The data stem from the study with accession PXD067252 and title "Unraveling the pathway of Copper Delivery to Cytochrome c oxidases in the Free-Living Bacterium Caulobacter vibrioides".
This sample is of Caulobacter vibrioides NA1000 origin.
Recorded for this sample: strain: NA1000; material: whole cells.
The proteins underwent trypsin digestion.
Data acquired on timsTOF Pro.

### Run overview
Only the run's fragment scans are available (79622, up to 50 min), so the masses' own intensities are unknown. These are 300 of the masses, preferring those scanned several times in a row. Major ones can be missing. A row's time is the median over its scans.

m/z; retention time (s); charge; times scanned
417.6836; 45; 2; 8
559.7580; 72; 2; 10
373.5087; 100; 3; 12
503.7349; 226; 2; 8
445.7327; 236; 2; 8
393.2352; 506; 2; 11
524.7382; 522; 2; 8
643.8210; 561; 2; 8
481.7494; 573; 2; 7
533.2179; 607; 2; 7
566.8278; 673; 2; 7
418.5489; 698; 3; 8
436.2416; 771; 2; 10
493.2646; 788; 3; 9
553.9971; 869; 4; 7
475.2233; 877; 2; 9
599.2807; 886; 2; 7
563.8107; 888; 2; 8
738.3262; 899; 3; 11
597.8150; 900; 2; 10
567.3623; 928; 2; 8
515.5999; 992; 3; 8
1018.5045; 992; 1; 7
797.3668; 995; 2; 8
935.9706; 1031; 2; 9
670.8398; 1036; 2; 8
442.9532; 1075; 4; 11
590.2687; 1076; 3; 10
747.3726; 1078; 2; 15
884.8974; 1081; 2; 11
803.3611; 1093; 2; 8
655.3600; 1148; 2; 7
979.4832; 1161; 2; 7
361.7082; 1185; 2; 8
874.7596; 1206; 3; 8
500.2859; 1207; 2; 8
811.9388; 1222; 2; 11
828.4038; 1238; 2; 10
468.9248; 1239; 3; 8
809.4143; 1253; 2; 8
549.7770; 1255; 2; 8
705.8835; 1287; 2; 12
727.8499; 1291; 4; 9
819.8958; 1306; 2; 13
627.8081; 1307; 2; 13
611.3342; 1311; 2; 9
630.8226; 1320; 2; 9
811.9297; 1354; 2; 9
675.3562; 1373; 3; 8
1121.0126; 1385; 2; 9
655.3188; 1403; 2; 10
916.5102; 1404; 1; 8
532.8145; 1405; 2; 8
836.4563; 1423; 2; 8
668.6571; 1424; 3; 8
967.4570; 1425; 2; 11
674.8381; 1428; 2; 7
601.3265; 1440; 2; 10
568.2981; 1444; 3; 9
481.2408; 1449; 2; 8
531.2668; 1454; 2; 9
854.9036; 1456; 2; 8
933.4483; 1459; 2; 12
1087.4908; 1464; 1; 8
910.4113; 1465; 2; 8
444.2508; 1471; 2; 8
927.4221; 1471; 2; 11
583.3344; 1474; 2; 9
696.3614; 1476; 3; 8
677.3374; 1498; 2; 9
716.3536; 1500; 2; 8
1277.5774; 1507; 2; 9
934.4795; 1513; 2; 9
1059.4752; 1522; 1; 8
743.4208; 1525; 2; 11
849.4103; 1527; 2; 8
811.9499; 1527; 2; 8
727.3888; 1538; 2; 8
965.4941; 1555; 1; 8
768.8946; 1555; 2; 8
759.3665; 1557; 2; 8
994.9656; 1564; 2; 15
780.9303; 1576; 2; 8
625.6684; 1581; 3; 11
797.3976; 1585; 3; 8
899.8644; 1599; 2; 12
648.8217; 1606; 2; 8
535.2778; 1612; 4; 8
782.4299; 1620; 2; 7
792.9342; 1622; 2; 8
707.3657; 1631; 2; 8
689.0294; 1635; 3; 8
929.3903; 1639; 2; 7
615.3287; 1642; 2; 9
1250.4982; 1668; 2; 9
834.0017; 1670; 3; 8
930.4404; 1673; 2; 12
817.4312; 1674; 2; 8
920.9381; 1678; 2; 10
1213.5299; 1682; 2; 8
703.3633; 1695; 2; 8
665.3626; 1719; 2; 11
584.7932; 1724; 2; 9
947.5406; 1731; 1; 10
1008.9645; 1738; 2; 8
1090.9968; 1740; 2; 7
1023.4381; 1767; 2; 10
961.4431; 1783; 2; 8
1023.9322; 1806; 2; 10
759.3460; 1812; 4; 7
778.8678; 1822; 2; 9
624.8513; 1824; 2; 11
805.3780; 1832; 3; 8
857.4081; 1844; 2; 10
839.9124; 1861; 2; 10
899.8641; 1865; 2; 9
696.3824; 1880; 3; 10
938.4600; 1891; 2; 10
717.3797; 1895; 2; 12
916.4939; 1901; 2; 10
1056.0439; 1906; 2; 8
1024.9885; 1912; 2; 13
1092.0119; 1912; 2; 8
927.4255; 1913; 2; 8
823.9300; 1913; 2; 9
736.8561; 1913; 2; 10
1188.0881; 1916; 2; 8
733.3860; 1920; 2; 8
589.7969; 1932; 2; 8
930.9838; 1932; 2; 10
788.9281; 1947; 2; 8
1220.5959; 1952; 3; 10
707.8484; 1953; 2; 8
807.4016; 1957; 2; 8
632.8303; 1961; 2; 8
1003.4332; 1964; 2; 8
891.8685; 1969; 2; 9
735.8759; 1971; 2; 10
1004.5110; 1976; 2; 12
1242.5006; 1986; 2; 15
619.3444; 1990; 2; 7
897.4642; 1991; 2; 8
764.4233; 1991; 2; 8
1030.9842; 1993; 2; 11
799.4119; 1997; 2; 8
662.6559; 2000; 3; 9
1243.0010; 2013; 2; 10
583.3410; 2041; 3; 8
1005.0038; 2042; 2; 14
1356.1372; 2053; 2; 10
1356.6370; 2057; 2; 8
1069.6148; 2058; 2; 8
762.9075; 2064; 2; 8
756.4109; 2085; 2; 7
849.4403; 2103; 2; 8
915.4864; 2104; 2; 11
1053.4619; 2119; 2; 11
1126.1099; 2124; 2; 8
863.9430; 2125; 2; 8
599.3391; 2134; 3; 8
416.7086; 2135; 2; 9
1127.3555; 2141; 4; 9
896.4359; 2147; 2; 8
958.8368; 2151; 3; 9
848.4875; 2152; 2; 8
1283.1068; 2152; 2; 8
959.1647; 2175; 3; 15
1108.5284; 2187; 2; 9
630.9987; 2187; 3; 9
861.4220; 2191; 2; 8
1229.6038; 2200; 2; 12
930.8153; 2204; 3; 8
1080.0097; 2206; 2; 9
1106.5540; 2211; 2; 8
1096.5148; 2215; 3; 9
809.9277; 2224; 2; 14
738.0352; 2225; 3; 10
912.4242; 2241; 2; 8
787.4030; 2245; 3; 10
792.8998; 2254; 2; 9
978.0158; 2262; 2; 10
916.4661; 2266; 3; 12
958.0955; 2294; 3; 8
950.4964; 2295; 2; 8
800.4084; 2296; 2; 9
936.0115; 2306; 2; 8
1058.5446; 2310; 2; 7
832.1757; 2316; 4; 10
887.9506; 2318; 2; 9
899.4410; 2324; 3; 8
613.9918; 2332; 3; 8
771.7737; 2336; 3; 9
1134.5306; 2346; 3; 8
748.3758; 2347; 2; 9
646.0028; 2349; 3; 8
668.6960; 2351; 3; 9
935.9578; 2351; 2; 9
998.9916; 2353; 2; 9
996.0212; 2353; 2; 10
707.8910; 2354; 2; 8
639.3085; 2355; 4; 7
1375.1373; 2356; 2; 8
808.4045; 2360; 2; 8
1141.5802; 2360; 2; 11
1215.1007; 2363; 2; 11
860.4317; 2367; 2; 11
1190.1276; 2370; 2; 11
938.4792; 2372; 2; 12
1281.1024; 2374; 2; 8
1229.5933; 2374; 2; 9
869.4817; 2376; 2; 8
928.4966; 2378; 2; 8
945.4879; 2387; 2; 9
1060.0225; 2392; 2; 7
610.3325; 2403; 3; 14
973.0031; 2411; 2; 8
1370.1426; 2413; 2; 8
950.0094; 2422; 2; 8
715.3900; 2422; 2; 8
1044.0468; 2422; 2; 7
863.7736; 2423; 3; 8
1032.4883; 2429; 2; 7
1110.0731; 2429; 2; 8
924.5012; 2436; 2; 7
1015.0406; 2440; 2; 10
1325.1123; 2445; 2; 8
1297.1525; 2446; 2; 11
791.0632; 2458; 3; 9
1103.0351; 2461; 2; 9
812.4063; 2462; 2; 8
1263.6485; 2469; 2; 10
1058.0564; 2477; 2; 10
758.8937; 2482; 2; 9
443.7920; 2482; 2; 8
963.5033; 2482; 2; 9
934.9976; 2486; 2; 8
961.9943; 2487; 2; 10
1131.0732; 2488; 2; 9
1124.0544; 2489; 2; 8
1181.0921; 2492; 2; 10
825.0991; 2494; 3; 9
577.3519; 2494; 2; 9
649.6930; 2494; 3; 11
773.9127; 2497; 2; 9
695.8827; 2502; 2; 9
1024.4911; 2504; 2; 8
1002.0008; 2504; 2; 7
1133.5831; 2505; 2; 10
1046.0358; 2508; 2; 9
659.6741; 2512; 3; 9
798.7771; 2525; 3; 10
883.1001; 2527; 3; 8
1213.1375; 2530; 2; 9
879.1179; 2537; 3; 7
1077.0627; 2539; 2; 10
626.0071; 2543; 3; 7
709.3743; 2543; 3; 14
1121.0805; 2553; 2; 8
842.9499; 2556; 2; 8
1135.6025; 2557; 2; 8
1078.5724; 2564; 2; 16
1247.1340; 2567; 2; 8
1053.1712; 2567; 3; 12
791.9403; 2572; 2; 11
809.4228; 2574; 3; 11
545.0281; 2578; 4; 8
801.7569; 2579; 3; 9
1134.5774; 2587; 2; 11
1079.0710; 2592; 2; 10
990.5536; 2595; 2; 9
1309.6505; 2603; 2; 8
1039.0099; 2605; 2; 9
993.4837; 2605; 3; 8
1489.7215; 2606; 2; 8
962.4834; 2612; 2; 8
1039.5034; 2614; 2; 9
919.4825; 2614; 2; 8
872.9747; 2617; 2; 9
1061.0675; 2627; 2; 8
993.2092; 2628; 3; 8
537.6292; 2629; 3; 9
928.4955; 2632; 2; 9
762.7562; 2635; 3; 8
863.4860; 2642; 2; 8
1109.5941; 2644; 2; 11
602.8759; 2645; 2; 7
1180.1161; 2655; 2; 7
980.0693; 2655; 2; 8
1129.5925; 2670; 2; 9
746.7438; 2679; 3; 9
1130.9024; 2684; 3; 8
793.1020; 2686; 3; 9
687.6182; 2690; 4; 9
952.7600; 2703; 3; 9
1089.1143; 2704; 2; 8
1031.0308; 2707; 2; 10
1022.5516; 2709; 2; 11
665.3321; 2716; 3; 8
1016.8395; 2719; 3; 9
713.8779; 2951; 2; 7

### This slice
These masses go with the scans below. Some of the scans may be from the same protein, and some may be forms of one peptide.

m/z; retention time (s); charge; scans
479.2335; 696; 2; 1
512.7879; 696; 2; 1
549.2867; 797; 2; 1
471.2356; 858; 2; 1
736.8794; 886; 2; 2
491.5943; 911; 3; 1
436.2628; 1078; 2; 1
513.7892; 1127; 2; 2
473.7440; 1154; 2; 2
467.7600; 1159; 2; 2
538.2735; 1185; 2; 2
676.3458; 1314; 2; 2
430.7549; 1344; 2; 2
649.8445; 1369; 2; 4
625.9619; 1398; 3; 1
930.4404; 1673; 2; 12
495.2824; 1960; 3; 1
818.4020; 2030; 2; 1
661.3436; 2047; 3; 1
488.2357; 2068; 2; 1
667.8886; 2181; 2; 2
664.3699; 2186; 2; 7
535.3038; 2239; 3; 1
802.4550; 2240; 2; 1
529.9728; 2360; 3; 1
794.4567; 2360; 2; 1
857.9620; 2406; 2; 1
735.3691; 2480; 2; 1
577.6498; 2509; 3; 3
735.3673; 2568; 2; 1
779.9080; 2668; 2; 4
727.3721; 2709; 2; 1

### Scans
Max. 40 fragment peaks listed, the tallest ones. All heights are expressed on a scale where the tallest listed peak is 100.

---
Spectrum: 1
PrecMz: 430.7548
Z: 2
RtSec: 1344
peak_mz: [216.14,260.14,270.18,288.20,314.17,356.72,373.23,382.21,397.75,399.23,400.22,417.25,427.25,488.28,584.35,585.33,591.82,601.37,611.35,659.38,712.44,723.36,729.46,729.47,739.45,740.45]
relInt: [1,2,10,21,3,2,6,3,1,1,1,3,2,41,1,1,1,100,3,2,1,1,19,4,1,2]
Peaks accounted for: y2 at 288.20; y3 at 417.25; y4 at 488.28; y5 at 601.37; y6 at 729.46; b2 at 260.14; b3 at 373.23; y3-18 at 399.23; y3-17 at 400.22; y6-17 at 712.44; y6-17^2 at 356.72; internal IAE at 314.17
Candidate: MKIAEIR [confident, 99%]
Source protein: Large ribosomal subunit protein uL29 (rpmC, B8H4E2)

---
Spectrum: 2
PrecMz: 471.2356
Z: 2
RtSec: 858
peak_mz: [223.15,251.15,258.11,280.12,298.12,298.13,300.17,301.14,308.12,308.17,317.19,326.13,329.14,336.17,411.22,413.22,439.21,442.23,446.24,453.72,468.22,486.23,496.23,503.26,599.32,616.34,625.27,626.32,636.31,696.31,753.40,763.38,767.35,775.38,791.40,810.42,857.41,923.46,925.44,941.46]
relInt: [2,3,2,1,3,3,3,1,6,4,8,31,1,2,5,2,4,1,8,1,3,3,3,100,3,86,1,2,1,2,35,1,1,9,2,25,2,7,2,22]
Peaks accounted for: y3 at 317.19; y4 at 446.24; y5 at 503.26; y6 at 616.34; y7 at 753.40; y8 at 810.42; b3 at 326.13; b4 at 439.21; b5 at 496.23; b6 at 625.27; b7 at 696.31; b8 at 767.35; y3-17 at 300.17; y5-17 at 486.23; y6-17 at 599.32; b3-18 at 308.12; a3 at 298.13; a4 at 411.22; p at 941.46; internal HL-28 at 223.15; internal HL at 251.15; internal GEA at 258.11; internal GHL at 308.17
Candidate: MGHLGEAAR [confident, 99%]
Source protein: NAD(P)H-quinone reductase (CCNA_00279, A0A0H3C375)

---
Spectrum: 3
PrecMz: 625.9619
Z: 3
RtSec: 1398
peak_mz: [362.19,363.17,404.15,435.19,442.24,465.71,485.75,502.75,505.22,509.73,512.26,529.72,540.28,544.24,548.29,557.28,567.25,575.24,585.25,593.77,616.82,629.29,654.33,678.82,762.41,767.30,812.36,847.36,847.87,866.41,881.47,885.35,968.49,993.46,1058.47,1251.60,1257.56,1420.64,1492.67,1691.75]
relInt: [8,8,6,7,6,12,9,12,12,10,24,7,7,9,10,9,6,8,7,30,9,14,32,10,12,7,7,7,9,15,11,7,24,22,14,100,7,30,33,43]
Peaks accounted for: y4 at 540.28; y6 at 654.33; y8^2 at 465.71; y10 at 1058.47; y11^2 at 593.77; y12 at 1257.56; y12^2 at 629.29; y13 at 1420.64; y16 at 1691.75; y11-17^2 at 585.25; internal YAQ at 363.17; internal AEAY at 435.19
Candidate: ALAEAYAQGAM[+15.9949]EGGHEVR [probable, 90%]
Source protein: NAD(P)H-quinone reductase (CCNA_00279, A0A0H3C375)

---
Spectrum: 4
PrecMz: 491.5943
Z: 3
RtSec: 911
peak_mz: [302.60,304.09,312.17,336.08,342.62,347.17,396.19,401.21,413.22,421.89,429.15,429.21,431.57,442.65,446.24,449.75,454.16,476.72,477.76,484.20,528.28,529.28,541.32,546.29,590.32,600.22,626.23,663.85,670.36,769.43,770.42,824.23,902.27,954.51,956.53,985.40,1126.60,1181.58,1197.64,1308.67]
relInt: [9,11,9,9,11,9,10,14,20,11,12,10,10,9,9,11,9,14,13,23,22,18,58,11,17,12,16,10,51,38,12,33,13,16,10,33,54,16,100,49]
Peaks accounted for: y2 at 312.17; y3 at 413.22; y4 at 541.32; y5 at 670.36; y6 at 769.43; y8 at 954.51; y8^2 at 477.76; y9^2 at 528.28; y10 at 1126.60; y11 at 1197.64; b3 at 347.17; y11-18^2 at 590.32; y12-17 at 1308.67
Candidate: FQAATGQVEKTHR [confident, 99%]
Source protein: Large ribosomal subunit protein uL29 (rpmC, B8H4E2)

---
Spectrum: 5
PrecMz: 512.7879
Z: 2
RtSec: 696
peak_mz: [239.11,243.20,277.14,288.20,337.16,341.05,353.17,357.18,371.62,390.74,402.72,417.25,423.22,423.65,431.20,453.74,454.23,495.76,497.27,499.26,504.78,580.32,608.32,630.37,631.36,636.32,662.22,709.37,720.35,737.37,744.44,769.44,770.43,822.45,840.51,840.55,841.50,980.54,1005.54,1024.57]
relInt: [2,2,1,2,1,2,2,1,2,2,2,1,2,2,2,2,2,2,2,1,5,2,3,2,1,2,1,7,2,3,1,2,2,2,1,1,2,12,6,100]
Peaks accounted for: y2 at 288.20; y3 at 417.25; y5 at 630.37; b2 at 239.11; b5 at 608.32; b6 at 737.37; y6-17 at 769.44; b6-17 at 720.35; p at 1024.57
Candidate: THRVNEIR [probable, 90%]
Source protein: Large ribosomal subunit protein uL29 (rpmC, B8H4E2)

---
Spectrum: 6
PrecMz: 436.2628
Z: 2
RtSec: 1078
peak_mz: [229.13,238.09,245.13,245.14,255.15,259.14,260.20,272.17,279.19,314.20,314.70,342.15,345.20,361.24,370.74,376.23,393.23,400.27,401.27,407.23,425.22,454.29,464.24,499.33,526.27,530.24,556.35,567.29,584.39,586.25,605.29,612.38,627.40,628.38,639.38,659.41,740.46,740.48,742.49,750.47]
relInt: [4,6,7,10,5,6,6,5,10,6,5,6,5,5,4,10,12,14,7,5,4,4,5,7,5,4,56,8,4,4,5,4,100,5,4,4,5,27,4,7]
Peaks accounted for: y2 at 272.17; y3 at 400.27; y4 at 499.33; y5 at 556.35; y6 at 627.40; y6^2 at 314.20; y7 at 740.48; y7^2 at 370.74; y2-17 at 255.15
Candidate: MLAGVKPR [confident, 99%]
Source protein: NAD(P)H-quinone reductase (CCNA_00279, A0A0H3C375)

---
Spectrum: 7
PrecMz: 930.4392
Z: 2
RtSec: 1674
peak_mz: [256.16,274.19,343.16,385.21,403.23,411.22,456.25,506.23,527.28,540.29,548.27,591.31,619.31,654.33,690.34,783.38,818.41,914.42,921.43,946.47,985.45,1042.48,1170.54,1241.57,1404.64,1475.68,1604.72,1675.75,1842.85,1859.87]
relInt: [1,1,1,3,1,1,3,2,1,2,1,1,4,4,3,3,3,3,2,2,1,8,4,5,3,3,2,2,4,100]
Against scan 3, this peptide measures about 16.00 Da lighter. Shared peaks include that scan's y4 and y6. Shifted by that mass: that scan's y10 to 1042.48, y12 to 1241.57, y13 to 1404.64, y16 to 1675.75.
Peaks accounted for: y2 at 274.19; y3 at 403.23; y4 at 540.29; y6 at 654.33; y7 at 783.38; y8 at 914.42; y9 at 985.45; y10 at 1042.48; y11 at 1170.54; y12 at 1241.57; y13 at 1404.64; y14 at 1475.68; y15 at 1604.72; y16 at 1675.75; b3 at 256.16; b4 at 385.21; b5 at 456.25; b6 at 619.31; b7 at 690.34; b8 at 818.41; b10 at 946.47; p-18^2 at 921.43; p at 1859.87
Candidate: ALAEAYAQGAMEGGHEVR [confident, 99%]
Source protein: NAD(P)H-quinone reductase (CCNA_00279, A0A0H3C375)

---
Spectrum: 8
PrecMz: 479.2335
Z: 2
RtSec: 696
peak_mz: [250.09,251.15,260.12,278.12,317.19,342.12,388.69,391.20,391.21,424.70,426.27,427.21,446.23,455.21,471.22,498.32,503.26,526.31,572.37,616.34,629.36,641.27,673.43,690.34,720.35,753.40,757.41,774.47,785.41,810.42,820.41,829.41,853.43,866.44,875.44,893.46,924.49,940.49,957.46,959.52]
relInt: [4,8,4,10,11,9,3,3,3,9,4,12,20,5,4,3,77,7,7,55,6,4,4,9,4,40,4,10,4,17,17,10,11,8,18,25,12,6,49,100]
Against scan 2, this peptide measures about 16.00 Da heavier. Recurring here: that scan's y3, y4, y5, y6, y7 and y8. Moved by the same mass: that scan's b3 to 342.12, b4 to 455.21, b6 to 641.27.
Peaks accounted for: y3 at 317.19; y4 at 446.23; y5 at 503.26; y6 at 616.34; y7 at 753.40; y8 at 810.42; b3 at 342.12; b4 at 455.21; b6 at 641.27; b3-64 at 278.12; b4-64 at 391.21; a4 at 427.21; p at 957.46
Candidate: M[+15.9949]GHLGEAAR [confident, 99%]
Source protein: NAD(P)H-quinone reductase (CCNA_00279, A0A0H3C375)

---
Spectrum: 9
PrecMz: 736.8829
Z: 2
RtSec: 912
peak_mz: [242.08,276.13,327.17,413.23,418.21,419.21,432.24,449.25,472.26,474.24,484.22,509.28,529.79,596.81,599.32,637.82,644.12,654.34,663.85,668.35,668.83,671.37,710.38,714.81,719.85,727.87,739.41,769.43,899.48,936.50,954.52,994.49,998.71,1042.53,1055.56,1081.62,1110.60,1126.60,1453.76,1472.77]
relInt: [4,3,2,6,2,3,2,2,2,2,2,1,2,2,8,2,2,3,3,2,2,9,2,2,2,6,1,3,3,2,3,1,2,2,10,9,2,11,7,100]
The same neutral mass as scan 4, at another charge and at about the same time. Recurring here: that scan's y3, y6, y8 and y10.
Peaks accounted for: y3 at 413.23; y6 at 769.43; y7^2 at 449.25; y8 at 954.52; y9 at 1055.56; y10 at 1126.60; y11^2 at 599.32; b2 at 276.13; b4 at 418.21; y8-18 at 936.50; y12-18^2 at 654.34; b10-18 at 1042.53; p-18^2 at 727.87; p at 1472.77
Candidate: FQAATGQVEKTHR [confident, 99%]
Source protein: Large ribosomal subunit protein uL29 (rpmC, B8H4E2)

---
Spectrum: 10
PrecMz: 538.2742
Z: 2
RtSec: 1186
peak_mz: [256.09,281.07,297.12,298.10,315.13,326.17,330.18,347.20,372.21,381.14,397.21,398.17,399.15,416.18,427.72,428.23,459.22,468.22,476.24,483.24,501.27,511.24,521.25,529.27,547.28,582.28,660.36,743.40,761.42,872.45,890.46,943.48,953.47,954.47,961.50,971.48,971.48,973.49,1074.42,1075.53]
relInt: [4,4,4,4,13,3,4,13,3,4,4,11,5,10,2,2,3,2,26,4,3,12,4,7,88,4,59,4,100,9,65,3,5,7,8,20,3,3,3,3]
Peaks accounted for: y3 at 347.20; y4 at 476.24; y5 at 547.28; y6 at 660.36; y7 at 761.42; y8 at 890.46; y9 at 961.50; b3 at 315.13; b4 at 416.18; b5 at 529.27; y3-17 at 330.18; y4-17 at 459.22; y7-18 at 743.40; y7-18^2 at 372.21; y8-18 at 872.45; y9-18 at 943.48; b3-18 at 297.12; b3-17 at 298.10; b4-18 at 398.17; b4-17 at 399.15; b5-18 at 511.24; p at 1075.53
Candidate: NAETLAETAR [confident, 99%]
Source protein: Outer membrane efflux protein (CCNA_00849, A0A0H3C7Y7)

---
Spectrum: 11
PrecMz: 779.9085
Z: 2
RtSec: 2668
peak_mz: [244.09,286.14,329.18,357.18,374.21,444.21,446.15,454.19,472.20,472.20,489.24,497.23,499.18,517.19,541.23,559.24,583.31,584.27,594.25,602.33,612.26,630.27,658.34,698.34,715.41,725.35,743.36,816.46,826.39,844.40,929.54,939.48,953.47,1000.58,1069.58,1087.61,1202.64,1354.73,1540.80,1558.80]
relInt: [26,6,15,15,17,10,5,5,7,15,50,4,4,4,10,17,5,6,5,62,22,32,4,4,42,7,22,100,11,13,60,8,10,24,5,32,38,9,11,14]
Peaks accounted for: y3 at 374.21; y4 at 489.24; y5 at 602.33; y6 at 715.41; y7 at 816.46; y8 at 929.54; y9 at 1000.58; y10 at 1087.61; y11 at 1202.64; b3 at 244.09; b4 at 357.18; b5 at 472.20; b6 at 559.24; b7 at 630.27; b8 at 743.36; b9 at 844.40; y13-18 at 1354.73; b5-18 at 454.19; b6-18 at 541.23; b7-18 at 612.26; b8-18 at 725.35; b9-18 at 826.39; b10-18 at 939.48; a4 at 329.18; a5 at 444.21; p at 1558.80; internal GLD at 286.14
Candidate: DAGLDSALTLLDAQR [confident, 99%]
Source protein: Outer membrane efflux protein (CCNA_00849, A0A0H3C7Y7)

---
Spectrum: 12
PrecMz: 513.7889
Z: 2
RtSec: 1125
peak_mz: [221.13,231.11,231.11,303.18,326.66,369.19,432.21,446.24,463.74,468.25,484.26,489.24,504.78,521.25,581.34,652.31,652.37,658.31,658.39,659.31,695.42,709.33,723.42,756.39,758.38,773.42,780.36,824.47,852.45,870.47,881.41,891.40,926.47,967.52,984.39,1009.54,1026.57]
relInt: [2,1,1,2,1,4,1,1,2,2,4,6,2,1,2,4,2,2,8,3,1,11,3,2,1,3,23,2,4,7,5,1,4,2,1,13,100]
Peaks accounted for: y4 at 446.24; y6 at 658.39; y7 at 773.42; y8 at 870.47; b3 at 369.19; b4 at 468.25; b5 at 581.34; b6 at 652.37; b7 at 723.42; b8 at 852.45; y7-17 at 756.39; a7 at 695.42; a8 at 824.47; p-18^2 at 504.78; p at 1026.57
Candidate: RPDVLAAER [confident, 99%]
Source protein: Outer membrane efflux protein (CCNA_00849, A0A0H3C7Y7)
Probable co-eluting peptide: FTAGYGEQR [z=2] - y2 at 303.18; y4 at 489.24; y5 at 652.31; y6 at 709.33; y7 at 780.36; y8 at 881.41

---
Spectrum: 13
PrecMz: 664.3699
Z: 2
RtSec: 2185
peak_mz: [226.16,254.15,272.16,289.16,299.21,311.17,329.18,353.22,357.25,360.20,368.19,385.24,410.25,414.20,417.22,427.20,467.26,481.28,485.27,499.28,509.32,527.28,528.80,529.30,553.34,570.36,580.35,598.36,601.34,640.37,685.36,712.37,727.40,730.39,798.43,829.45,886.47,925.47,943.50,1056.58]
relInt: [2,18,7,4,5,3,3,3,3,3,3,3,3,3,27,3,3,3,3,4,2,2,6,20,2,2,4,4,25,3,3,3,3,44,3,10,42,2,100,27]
Peaks accounted for: y3 at 289.16; y4 at 360.20; y5 at 417.22; y7 at 601.34; y8 at 730.39; y9 at 829.45; y10 at 886.47; y11 at 943.50; y12 at 1056.58; y12^2 at 528.80; b3 at 272.16; b4 at 385.24; b6 at 499.28; b7 at 598.36; b8 at 727.40; b9 at 798.43; y8-18 at 712.37; b3-18 at 254.15; b6-18 at 481.28; b7-18 at 580.35; a4 at 357.25; a7 at 570.36
Candidate: ASIIGGVEAIGAGGR [confident, 99%]
Source protein: NAD(P)H-quinone reductase (CCNA_00279, A0A0H3C375)

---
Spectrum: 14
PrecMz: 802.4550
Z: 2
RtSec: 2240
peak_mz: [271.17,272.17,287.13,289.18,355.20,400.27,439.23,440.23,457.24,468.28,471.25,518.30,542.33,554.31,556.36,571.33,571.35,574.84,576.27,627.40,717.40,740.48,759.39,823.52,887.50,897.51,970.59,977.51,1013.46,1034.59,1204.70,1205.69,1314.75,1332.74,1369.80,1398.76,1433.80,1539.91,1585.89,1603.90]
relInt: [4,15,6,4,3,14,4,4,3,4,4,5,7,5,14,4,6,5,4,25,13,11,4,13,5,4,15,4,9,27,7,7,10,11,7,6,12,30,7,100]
Compared with scan 6, the neutral mass is about 732.38 Da heavier. Shared peaks include scan 6's y2, y3, y5, y6 and y7.
Peaks accounted for: y2 at 272.17; y3 at 400.27; y5 at 556.36; y6 at 627.40; y7 at 740.48; y8 at 887.50; y9 at 1034.59; y11 at 1204.70; y13 at 1433.80; b5 at 457.24; b7 at 717.40; b9 at 977.51; b13 at 1332.74; y8-64 at 823.52; y9-64 at 970.59; y13-64 at 1369.80; b5-18 at 439.23; b13-18 at 1314.75; p at 1603.90
Candidate: AVTQGIFM[+15.9949]LAGVKPR [confident, 99%]
Source protein: NAD(P)H-quinone reductase (CCNA_00279, A0A0H3C375)

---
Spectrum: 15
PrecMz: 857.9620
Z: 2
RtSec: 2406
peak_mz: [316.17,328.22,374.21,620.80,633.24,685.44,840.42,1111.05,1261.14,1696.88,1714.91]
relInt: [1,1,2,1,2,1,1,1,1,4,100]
Peaks accounted for: y3 at 374.21; p at 1714.91
Candidate: RDAGLDSALTLLDAQR [possible, 60%] / something unlisted [possible, 40%]
Source protein: Outer membrane efflux protein (CCNA_00849, A0A0H3C7Y7), if the peptide is right

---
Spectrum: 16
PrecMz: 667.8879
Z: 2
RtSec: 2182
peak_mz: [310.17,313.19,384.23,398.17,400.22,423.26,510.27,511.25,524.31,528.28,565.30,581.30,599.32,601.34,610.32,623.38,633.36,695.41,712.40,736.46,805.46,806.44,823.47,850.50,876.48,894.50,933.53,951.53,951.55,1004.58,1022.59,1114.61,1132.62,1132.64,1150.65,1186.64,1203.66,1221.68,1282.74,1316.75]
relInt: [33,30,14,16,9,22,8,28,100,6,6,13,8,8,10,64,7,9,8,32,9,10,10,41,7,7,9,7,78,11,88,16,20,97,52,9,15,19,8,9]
Peaks accounted for: y2 at 310.17; y3 at 423.26; y4 at 524.31; y5 at 623.38; y6 at 736.46; y7 at 850.50; y8 at 951.55; y9 at 1022.59; y10 at 1150.65; y11 at 1221.68; b3 at 313.19; b4 at 384.23; b6 at 599.32; b7 at 712.40; y9-18 at 1004.58; y10-18 at 1132.64; b6-18 at 581.30; b9-18 at 894.50; internal ATNL at 400.22
Candidate: LAQATNLVTLYK [confident, 99%]
Source protein: Outer membrane efflux protein (CCNA_00849, A0A0H3C7Y7)

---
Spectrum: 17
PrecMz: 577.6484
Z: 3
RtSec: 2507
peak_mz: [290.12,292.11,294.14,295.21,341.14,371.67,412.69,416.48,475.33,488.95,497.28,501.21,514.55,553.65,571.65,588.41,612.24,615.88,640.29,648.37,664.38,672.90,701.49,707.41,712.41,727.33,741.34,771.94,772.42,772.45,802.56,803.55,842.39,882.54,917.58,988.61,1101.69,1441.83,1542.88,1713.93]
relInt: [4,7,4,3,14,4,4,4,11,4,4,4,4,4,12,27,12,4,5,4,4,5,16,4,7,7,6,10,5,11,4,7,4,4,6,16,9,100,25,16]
Peaks accounted for: y4 at 475.33; y5 at 588.41; y6 at 701.49; y8 at 917.58; y9 at 988.61; y10 at 1101.69; y12^2 at 672.90; y13 at 1441.83; y14 at 1542.88; y14^2 at 771.94; b3 at 290.12; y12-17^2 at 664.38; y13-18^2 at 712.41; b6-18 at 612.24; p-18^3 at 571.65; internal PDQ at 341.14
Candidate: GMTPDQLADTLISLKK [confident, 99%]
Source protein: Large ribosomal subunit protein uL29 (rpmC, B8H4E2)

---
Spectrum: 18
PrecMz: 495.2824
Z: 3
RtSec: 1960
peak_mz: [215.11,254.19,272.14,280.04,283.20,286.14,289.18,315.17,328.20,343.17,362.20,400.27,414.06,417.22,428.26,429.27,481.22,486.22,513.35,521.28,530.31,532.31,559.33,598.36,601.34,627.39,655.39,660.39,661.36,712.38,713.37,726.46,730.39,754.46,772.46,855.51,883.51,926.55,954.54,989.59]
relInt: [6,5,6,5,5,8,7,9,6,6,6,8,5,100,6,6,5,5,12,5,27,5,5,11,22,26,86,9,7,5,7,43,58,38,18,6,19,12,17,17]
Relative to scan 13, this peptide measures about 156.10 Da heavier. The peaks in common include that scan's y5, y7 and y8. Shifted by that mass: scan 13's b3 to 428.26 (b4 here), b6 to 655.39 (b7 here), b7 to 754.46 (b8 here), b8 to 883.51 (b9 here), b9 to 954.54 (b10 here).
Peaks accounted for: y5 at 417.22; y6 at 530.31; y7 at 601.34; y8 at 730.39; b4 at 428.26; b6 at 598.36; b7 at 655.39; b7^2 at 328.20; b8 at 754.46; b9 at 883.51; b10 at 954.54; y2-17 at 215.11; y3-17 at 272.14; y4-17 at 343.17; y8-18 at 712.38; y8-17 at 713.37; a4 at 400.27; a7 at 627.39; a8 at 726.46; a9 at 855.51; a10 at 926.55; internal GVE at 286.14
Candidate: RASIIGGVEAIGAGGR [probable, 90%]
Source protein: NAD(P)H-quinone reductase (CCNA_00279, A0A0H3C375)

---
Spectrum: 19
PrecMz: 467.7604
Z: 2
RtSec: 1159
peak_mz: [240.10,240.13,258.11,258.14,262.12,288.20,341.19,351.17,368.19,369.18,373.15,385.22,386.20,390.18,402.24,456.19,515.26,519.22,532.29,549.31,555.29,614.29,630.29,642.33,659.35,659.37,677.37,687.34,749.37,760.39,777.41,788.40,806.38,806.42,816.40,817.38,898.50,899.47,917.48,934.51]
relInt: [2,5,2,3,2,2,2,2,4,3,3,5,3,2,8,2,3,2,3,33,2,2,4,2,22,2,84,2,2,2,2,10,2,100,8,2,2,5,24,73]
Peaks accounted for: y2 at 288.20; y3 at 402.24; y4 at 549.31; y5 at 677.37; y6 at 806.42; b2 at 258.14; b3 at 386.20; b6 at 760.39; y3-17 at 385.22; y4-17 at 532.29; y6-18 at 788.40; b2-18 at 240.13; b3-18 at 368.19; b3-17 at 369.18; b4-18 at 515.26; b5-17 at 630.29; p at 934.51; internal EQ-18 at 240.10; internal EQ at 258.11; internal FN at 262.12; internal QFN at 390.18; internal EQFN at 519.22
Candidate: KEQFNLR [confident, 99%]
Source protein: Large ribosomal subunit protein uL29 (rpmC, B8H4E2)

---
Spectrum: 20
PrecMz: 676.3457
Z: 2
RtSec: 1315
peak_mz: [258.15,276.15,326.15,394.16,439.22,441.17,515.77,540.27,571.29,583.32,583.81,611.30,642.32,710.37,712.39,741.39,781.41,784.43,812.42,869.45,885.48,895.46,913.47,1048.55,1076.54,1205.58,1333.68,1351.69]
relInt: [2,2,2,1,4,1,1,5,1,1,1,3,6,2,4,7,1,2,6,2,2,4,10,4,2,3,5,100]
Peaks accounted for: y2 at 276.15; y3 at 439.22; y4 at 540.27; y5 at 611.30; y6 at 710.37; y7 at 781.41; y10^2 at 583.32; b5 at 571.29; b6 at 642.32; b7 at 741.39; b8 at 812.42; b9 at 913.47; b10 at 1076.54; b11 at 1205.58; y2-18 at 258.15; b3-17 at 326.15; b4-17 at 441.17; b9-18 at 895.46; a8 at 784.43; a9 at 885.48; a10 at 1048.55; p at 1351.69; internal TYE at 394.16; y10^2+i at 583.81
Candidate: ADRDIAVATYEK [confident, 99%]
Source protein: Outer membrane efflux protein (CCNA_00849, A0A0H3C7Y7)

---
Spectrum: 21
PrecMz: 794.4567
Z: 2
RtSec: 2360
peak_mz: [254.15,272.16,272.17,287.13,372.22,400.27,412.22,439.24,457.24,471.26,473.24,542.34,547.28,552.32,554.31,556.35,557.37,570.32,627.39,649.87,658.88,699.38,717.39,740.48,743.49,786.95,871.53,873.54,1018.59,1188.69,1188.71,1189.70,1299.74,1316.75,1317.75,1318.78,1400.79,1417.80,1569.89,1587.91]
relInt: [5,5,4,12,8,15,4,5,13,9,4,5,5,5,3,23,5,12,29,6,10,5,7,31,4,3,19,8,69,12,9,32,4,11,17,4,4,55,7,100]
Relative to scan 14, the neutral mass is about 16.00 Da lighter. Shared peaks include that scan's b5, b7, y2, y3, y5, y6 and y7. Shifted by that mass: that scan's b13 to 1316.75, y9 to 1018.59, y11 to 1188.69, y13 to 1417.80.
Peaks accounted for: y2 at 272.17; y3 at 400.27; y5 at 556.35; y6 at 627.39; y7 at 740.48; y8 at 871.53; y9 at 1018.59; y11 at 1188.69; y13 at 1417.80; b3 at 272.16; b5 at 457.24; b6 at 570.32; b7 at 717.39; b13 at 1316.75; b13^2 at 658.88; y13-17 at 1400.79; b3-18 at 254.15; b6-18 at 552.32; b7-18 at 699.38; b13-18^2 at 649.87; p at 1587.91; internal TQG at 287.13
Candidate: AVTQGIFMLAGVKPR [confident, 99%]
Source protein: NAD(P)H-quinone reductase (CCNA_00279, A0A0H3C375)

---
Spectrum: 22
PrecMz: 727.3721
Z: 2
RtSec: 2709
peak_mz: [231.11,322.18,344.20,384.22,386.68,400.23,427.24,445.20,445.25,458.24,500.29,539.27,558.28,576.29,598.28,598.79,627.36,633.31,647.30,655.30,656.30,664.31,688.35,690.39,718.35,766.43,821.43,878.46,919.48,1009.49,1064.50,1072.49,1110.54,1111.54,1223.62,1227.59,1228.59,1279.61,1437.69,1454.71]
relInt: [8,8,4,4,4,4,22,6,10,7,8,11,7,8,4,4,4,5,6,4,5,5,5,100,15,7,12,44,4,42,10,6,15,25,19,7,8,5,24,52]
Peaks accounted for: y2 at 322.18; y6 at 690.39; y7 at 821.43; y8 at 878.46; y9 at 1009.49; y10 at 1110.54; y11 at 1223.62; b2 at 231.11; b3 at 344.20; b4 at 445.25; b5 at 576.29; b6 at 633.31; b12 at 1279.61; b4-18 at 427.24; b5-18 at 558.28
Candidate: MVLTMGMPSAIFR [confident, 99%]
Source protein: NAD(P)H-quinone reductase (CCNA_00279, A0A0H3C375)

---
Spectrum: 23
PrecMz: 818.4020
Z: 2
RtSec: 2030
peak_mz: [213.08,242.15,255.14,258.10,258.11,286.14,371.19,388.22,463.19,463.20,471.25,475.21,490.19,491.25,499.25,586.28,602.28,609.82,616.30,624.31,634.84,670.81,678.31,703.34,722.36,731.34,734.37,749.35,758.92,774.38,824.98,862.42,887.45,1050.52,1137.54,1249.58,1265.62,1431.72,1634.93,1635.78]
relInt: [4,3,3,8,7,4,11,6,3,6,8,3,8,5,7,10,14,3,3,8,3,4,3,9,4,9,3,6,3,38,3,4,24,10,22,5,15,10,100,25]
Peaks accounted for: y4 at 491.25; y5 at 602.28; y6 at 703.34; y7 at 774.38; y8 at 887.45; y9 at 1050.52; y10 at 1137.54; y11 at 1265.62; b3 at 258.11; b4 at 371.19; b5 at 499.25; b6 at 586.28; b7 at 749.35; b8 at 862.42; y11-18^2 at 624.31; y13-18 at 1431.72; b7-18 at 731.34
Candidate: DAALQSYLATE[-18.0106]QTSR [possible, 55%] / DAALQSYLAT[-18.0106]EQTSR [unlikely, 15%] / DAALQSYLATEQT[-18.0106]SR [unlikely, 10%] / DAALQSYLATEQTS[-18.0106]R [unlikely, 10%]
Positional isomers that this scan does not fully resolve.
Source protein: Outer membrane efflux protein (CCNA_00849, A0A0H3C7Y7)

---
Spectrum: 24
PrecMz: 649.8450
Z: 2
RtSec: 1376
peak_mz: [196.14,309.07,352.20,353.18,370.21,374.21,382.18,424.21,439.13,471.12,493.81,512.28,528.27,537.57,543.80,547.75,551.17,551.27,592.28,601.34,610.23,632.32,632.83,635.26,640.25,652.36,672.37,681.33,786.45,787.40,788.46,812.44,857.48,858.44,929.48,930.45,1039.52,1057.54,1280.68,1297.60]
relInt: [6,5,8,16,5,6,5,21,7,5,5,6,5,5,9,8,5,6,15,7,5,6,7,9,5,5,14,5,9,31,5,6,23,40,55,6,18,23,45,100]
Peaks accounted for: y4 at 374.21; y6 at 601.34; y7 at 672.37; y8 at 787.40; y9 at 858.44; y10 at 929.48; y11 at 1057.54; b3 at 370.21; b5 at 512.28; b3-18 at 352.20; b3-17 at 353.18; b4-17 at 424.21; b7-17 at 681.33
Candidate: QLQAAN[+0.9840]ANIGAAR [confident, 99%]
Source protein: Outer membrane efflux protein (CCNA_00849, A0A0H3C7Y7)

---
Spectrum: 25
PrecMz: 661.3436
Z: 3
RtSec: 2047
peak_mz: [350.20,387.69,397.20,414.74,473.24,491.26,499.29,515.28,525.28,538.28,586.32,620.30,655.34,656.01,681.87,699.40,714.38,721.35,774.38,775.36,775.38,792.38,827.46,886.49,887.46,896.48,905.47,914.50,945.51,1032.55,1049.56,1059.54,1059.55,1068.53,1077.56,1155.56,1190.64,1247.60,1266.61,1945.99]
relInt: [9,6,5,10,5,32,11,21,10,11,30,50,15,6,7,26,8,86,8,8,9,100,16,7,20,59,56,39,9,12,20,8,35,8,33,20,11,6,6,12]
Peaks accounted for: y4 at 491.26; y5 at 620.30; y6 at 721.35; y7 at 792.38; y8 at 905.47; y9 at 1068.53; y10 at 1155.56; b5 at 515.28; b6 at 586.32; b7 at 699.40; b7^2 at 350.20; b8 at 827.46; b9 at 914.50; b10 at 1077.56; b11 at 1190.64; b13^2 at 681.87; y7-18 at 774.38; y7-17 at 775.36; y7-18^2 at 387.69; y8-18 at 887.46; y11-17 at 1266.61; b9-18 at 896.48; b10-18 at 1059.55; a10 at 1049.56; p-18^3 at 655.34
Candidate: SLKDAALQSYLATEQTSR [confident, 99%]
Source protein: Outer membrane efflux protein (CCNA_00849, A0A0H3C7Y7)

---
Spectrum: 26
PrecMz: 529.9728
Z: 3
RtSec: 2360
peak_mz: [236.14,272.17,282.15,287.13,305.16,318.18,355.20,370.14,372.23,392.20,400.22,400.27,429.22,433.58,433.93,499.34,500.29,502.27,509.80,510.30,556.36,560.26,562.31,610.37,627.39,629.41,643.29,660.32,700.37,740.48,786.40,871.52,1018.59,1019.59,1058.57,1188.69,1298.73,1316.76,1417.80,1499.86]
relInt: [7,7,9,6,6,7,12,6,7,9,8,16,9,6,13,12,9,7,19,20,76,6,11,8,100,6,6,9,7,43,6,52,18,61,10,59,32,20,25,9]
The same neutral mass as scan 21, at another charge and at about the same time. Shared peaks include scan 21's y3, y5, y6, y7, y8, y9, y11 and y13.
Peaks accounted for: y2 at 272.17; y3 at 400.27; y4 at 499.34; y5 at 556.36; y6 at 627.39; y7 at 740.48; y8 at 871.52; y9 at 1018.59; y9^2 at 509.80; y11 at 1188.69; y13 at 1417.80; b4 at 400.22; b13 at 1316.76; y6-17 at 610.37; y14-17 at 1499.86; b7-17 at 700.37; b13-18 at 1298.73; internal IFM at 392.20; y9^2+i at 510.30
Candidate: AVTQGIFMLAGVKPR [confident, 99%]
Source protein: NAD(P)H-quinone reductase (CCNA_00279, A0A0H3C375)

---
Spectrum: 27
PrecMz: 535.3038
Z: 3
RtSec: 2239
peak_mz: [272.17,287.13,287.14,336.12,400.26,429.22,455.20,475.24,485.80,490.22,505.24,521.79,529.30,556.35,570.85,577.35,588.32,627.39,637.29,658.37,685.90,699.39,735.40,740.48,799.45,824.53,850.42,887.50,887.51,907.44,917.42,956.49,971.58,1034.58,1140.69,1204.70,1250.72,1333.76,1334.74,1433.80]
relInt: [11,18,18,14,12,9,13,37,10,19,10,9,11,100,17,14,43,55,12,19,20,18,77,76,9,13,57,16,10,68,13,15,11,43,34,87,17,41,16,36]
Same neutral mass as scan 14, in a different charge state and at about the same time. The peaks in common include that scan's y3, y5, y6, y7, y8, y9, y11 and y13.
Peaks accounted for: y2 at 272.17; y3 at 400.26; y5 at 556.35; y6 at 627.39; y7 at 740.48; y8 at 887.51; y9 at 1034.58; y11 at 1204.70; y13 at 1433.80; y11-64 at 1140.69; b7-18 at 699.39; b13-17^2 at 658.37; p-18^3 at 529.30; internal TQG at 287.14
Candidate: AVTQGIFM[+15.9949]LAGVKPR [confident, 99%]
Source protein: NAD(P)H-quinone reductase (CCNA_00279, A0A0H3C375)
Probable co-eluting peptide: YGDFLWNR [z=2] - b3 at 336.12; y3 at 475.24; y4 at 588.32; y5 at 735.40; y6 at 850.42; y7 at 907.44

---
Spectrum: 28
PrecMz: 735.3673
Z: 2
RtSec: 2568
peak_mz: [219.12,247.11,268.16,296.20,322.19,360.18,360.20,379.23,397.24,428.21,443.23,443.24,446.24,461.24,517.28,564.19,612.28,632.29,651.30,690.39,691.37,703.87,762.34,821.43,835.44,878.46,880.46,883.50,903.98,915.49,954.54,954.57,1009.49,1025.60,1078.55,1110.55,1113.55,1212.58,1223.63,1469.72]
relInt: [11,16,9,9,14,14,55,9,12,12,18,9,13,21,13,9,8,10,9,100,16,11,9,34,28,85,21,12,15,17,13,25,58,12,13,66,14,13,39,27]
Against scan 22, this peptide measures about 15.99 Da heavier. The peaks in common include scan 22's y2, y6, y7, y8, y9, y10 and y11. Moved by the same mass: that scan's b2 to 247.11, b3 to 360.20, b4 to 461.24.
Peaks accounted for: y2 at 322.19; y6 at 690.39; y7 at 821.43; y8 at 878.46; y9 at 1009.49; y10 at 1110.55; y11 at 1223.63; b2 at 247.11; b3 at 360.20; b4 at 461.24; b4-64 at 397.24; b4-18 at 443.23; b7-18 at 762.34; a2 at 219.12
Candidate: M[+15.9949]VLTMGMPSAIFR [confident, 99%]
Source protein: NAD(P)H-quinone reductase (CCNA_00279, A0A0H3C375)

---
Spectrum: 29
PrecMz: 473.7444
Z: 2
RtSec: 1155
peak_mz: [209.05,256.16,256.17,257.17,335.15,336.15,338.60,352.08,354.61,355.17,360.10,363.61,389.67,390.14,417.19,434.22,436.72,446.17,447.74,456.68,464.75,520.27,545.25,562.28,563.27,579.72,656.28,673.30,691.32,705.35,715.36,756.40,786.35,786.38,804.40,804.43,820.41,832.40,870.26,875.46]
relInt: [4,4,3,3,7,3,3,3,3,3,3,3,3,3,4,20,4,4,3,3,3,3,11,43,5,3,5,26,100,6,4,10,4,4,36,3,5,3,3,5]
Peaks accounted for: y2 at 335.15; y3 at 434.22; y4 at 562.28; y5 at 691.32; y6 at 804.40; b3 at 256.17; y3-17 at 417.19; y4-17 at 545.25
Candidate: AALEQVC[+57.0215]R [confident, 99%]
Source protein: NAD(P)H-quinone reductase (CCNA_00279, A0A0H3C375)

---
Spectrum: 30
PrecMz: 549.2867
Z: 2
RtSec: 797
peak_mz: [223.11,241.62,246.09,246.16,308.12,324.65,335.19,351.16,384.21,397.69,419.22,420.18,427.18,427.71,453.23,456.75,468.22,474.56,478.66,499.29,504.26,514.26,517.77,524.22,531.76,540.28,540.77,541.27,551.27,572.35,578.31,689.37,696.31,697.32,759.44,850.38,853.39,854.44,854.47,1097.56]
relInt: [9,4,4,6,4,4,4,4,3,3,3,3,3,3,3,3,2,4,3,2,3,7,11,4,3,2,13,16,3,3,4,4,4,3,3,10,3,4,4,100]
Peaks accounted for: y2 at 246.16; p-18^2 at 540.28; p-17^2 at 540.77; p at 1097.56; p-17^2+i at 541.27
Candidate: RMGHLGEAAR [possible, 60%] / something unlisted [possible, 40%]
Source protein: NAD(P)H-quinone reductase (CCNA_00279, A0A0H3C375), if the peptide is right

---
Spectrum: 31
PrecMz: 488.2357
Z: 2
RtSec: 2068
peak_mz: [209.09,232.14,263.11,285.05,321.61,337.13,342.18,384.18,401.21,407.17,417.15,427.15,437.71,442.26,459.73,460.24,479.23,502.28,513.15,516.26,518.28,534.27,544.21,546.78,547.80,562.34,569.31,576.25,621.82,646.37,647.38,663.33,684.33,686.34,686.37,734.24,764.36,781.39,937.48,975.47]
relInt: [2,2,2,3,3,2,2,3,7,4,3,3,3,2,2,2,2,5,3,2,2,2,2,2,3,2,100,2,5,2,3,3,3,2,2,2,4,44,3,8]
Peaks accounted for: y3 at 401.21; y5 at 569.31; y6 at 684.33; y7 at 781.39; y8^2 at 459.73; b4 at 407.17; y7-17 at 764.36; p-18^2 at 479.23
Candidate: GHPDPAPER [confident, 99%]
Source protein: NAD(P)H-quinone reductase (CCNA_00279, A0A0H3C375)

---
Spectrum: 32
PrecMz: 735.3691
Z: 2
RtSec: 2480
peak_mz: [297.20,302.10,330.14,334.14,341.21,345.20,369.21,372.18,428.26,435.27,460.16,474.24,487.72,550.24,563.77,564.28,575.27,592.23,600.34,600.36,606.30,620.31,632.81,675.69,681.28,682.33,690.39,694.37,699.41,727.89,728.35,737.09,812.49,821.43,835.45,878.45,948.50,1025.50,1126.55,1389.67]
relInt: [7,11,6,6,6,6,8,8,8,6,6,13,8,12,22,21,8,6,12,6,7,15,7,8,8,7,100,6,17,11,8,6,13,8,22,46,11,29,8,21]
Same precursor as scan 28. A modification may sit on another residue here, which would move the fragments between the two sites. The peaks in common include that scan's y6, y7 and y8.
Peaks accounted for: y3 at 435.27; y6 at 690.39; y7 at 821.43; y8 at 878.45; y9 at 1025.50; y10 at 1126.55; y10^2 at 563.77; y11^2 at 620.31; internal PSAI at 369.21
Candidate: MVLTM[+15.9949]GMPSAIFR [confident, 99%]
Source protein: NAD(P)H-quinone reductase (CCNA_00279, A0A0H3C375)
Probable co-eluting peptide: GANDYADIAGADVC[+57.0215]IVTAGVPR [z=3] - y4 at 428.26; y6 at 600.34; y7 at 699.41; y8 at 812.49

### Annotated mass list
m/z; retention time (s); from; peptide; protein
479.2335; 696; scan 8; M[+15.9949]GHLGEAAR; NAD(P)H-quinone reductase (A0A0H3C375)
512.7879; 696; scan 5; THRVNEIR; rpmC
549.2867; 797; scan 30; RMGHLGEAAR (uncertain); NAD(P)H-quinone reductase (A0A0H3C375), if the peptide is right
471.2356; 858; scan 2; MGHLGEAAR; NAD(P)H-quinone reductase (A0A0H3C375)
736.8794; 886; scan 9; FQAATGQVEKTHR; rpmC
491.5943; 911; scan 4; FQAATGQVEKTHR; rpmC
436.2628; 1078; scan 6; MLAGVKPR; NAD(P)H-quinone reductase (A0A0H3C375)
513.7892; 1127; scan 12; RPDVLAAER; Outer membrane efflux protein (A0A0H3C7Y7)
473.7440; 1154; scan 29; AALEQVC[+57.0215]R; NAD(P)H-quinone reductase (A0A0H3C375)
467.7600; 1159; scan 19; KEQFNLR; rpmC
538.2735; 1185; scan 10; NAETLAETAR; Outer membrane efflux protein (A0A0H3C7Y7)
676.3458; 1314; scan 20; ADRDIAVATYEK; Outer membrane efflux protein (A0A0H3C7Y7)
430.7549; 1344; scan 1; MKIAEIR; rpmC
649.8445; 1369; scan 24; QLQAAN[+0.9840]ANIGAAR; Outer membrane efflux protein (A0A0H3C7Y7)
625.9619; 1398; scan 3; ALAEAYAQGAM[+15.9949]EGGHEVR; NAD(P)H-quinone reductase (A0A0H3C375)
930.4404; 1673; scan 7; ALAEAYAQGAMEGGHEVR; NAD(P)H-quinone reductase (A0A0H3C375)
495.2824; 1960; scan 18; RASIIGGVEAIGAGGR; NAD(P)H-quinone reductase (A0A0H3C375)
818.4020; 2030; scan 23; DAALQSYLATE[-18.0106]QTSR (site uncertain); Outer membrane efflux protein (A0A0H3C7Y7)
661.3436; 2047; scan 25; SLKDAALQSYLATEQTSR; Outer membrane efflux protein (A0A0H3C7Y7)
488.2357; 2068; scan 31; GHPDPAPER; NAD(P)H-quinone reductase (A0A0H3C375)
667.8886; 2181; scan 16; LAQATNLVTLYK; Outer membrane efflux protein (A0A0H3C7Y7)
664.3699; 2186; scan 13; ASIIGGVEAIGAGGR; NAD(P)H-quinone reductase (A0A0H3C375)
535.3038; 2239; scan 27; AVTQGIFM[+15.9949]LAGVKPR; NAD(P)H-quinone reductase (A0A0H3C375)
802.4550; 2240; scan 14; AVTQGIFM[+15.9949]LAGVKPR; NAD(P)H-quinone reductase (A0A0H3C375)
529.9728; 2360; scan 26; AVTQGIFMLAGVKPR; NAD(P)H-quinone reductase (A0A0H3C375)
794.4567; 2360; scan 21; AVTQGIFMLAGVKPR; NAD(P)H-quinone reductase (A0A0H3C375)
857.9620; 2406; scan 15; RDAGLDSALTLLDAQR (uncertain); Outer membrane efflux protein (A0A0H3C7Y7), if the peptide is right
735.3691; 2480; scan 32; MVLTM[+15.9949]GMPSAIFR; NAD(P)H-quinone reductase (A0A0H3C375)
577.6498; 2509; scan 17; GMTPDQLADTLISLKK; rpmC
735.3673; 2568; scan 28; M[+15.9949]VLTMGMPSAIFR; NAD(P)H-quinone reductase (A0A0H3C375)
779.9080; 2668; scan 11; DAGLDSALTLLDAQR; Outer membrane efflux protein (A0A0H3C7Y7)
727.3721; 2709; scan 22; MVLTMGMPSAIFR; NAD(P)H-quinone reductase (A0A0H3C375)

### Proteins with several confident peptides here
- Scans 1, 4, 5, 9, 17 and 19: 5 peptides of Large ribosomal subunit protein uL29 (rpmC, B8H4E2). These scans cover residues 1-47 of its 63 residues.
- Scans 2, 3, 6, 7, 8, 13, 14, 18, 21, 22, 26, 27, 28, 29, 31 and 32: 9 peptides of NAD(P)H-quinone reductase (CCNA_00279, A0A0H3C375). These scans cover residues 13-21, 25-42, 99-106, 129-141, 151-181 and 188-196 of its 196 residues. Scan 30 may belong here too.
- Scans 10, 11, 12, 16, 20, 23, 24 and 25: 8 peptides of Outer membrane efflux protein (CCNA_00849, A0A0H3C7Y7). These scans cover residues 147-164, 221-230, 286-307, 363-374, 419-433 and 447-458 of its 467 residues. Scan 15 may belong here too.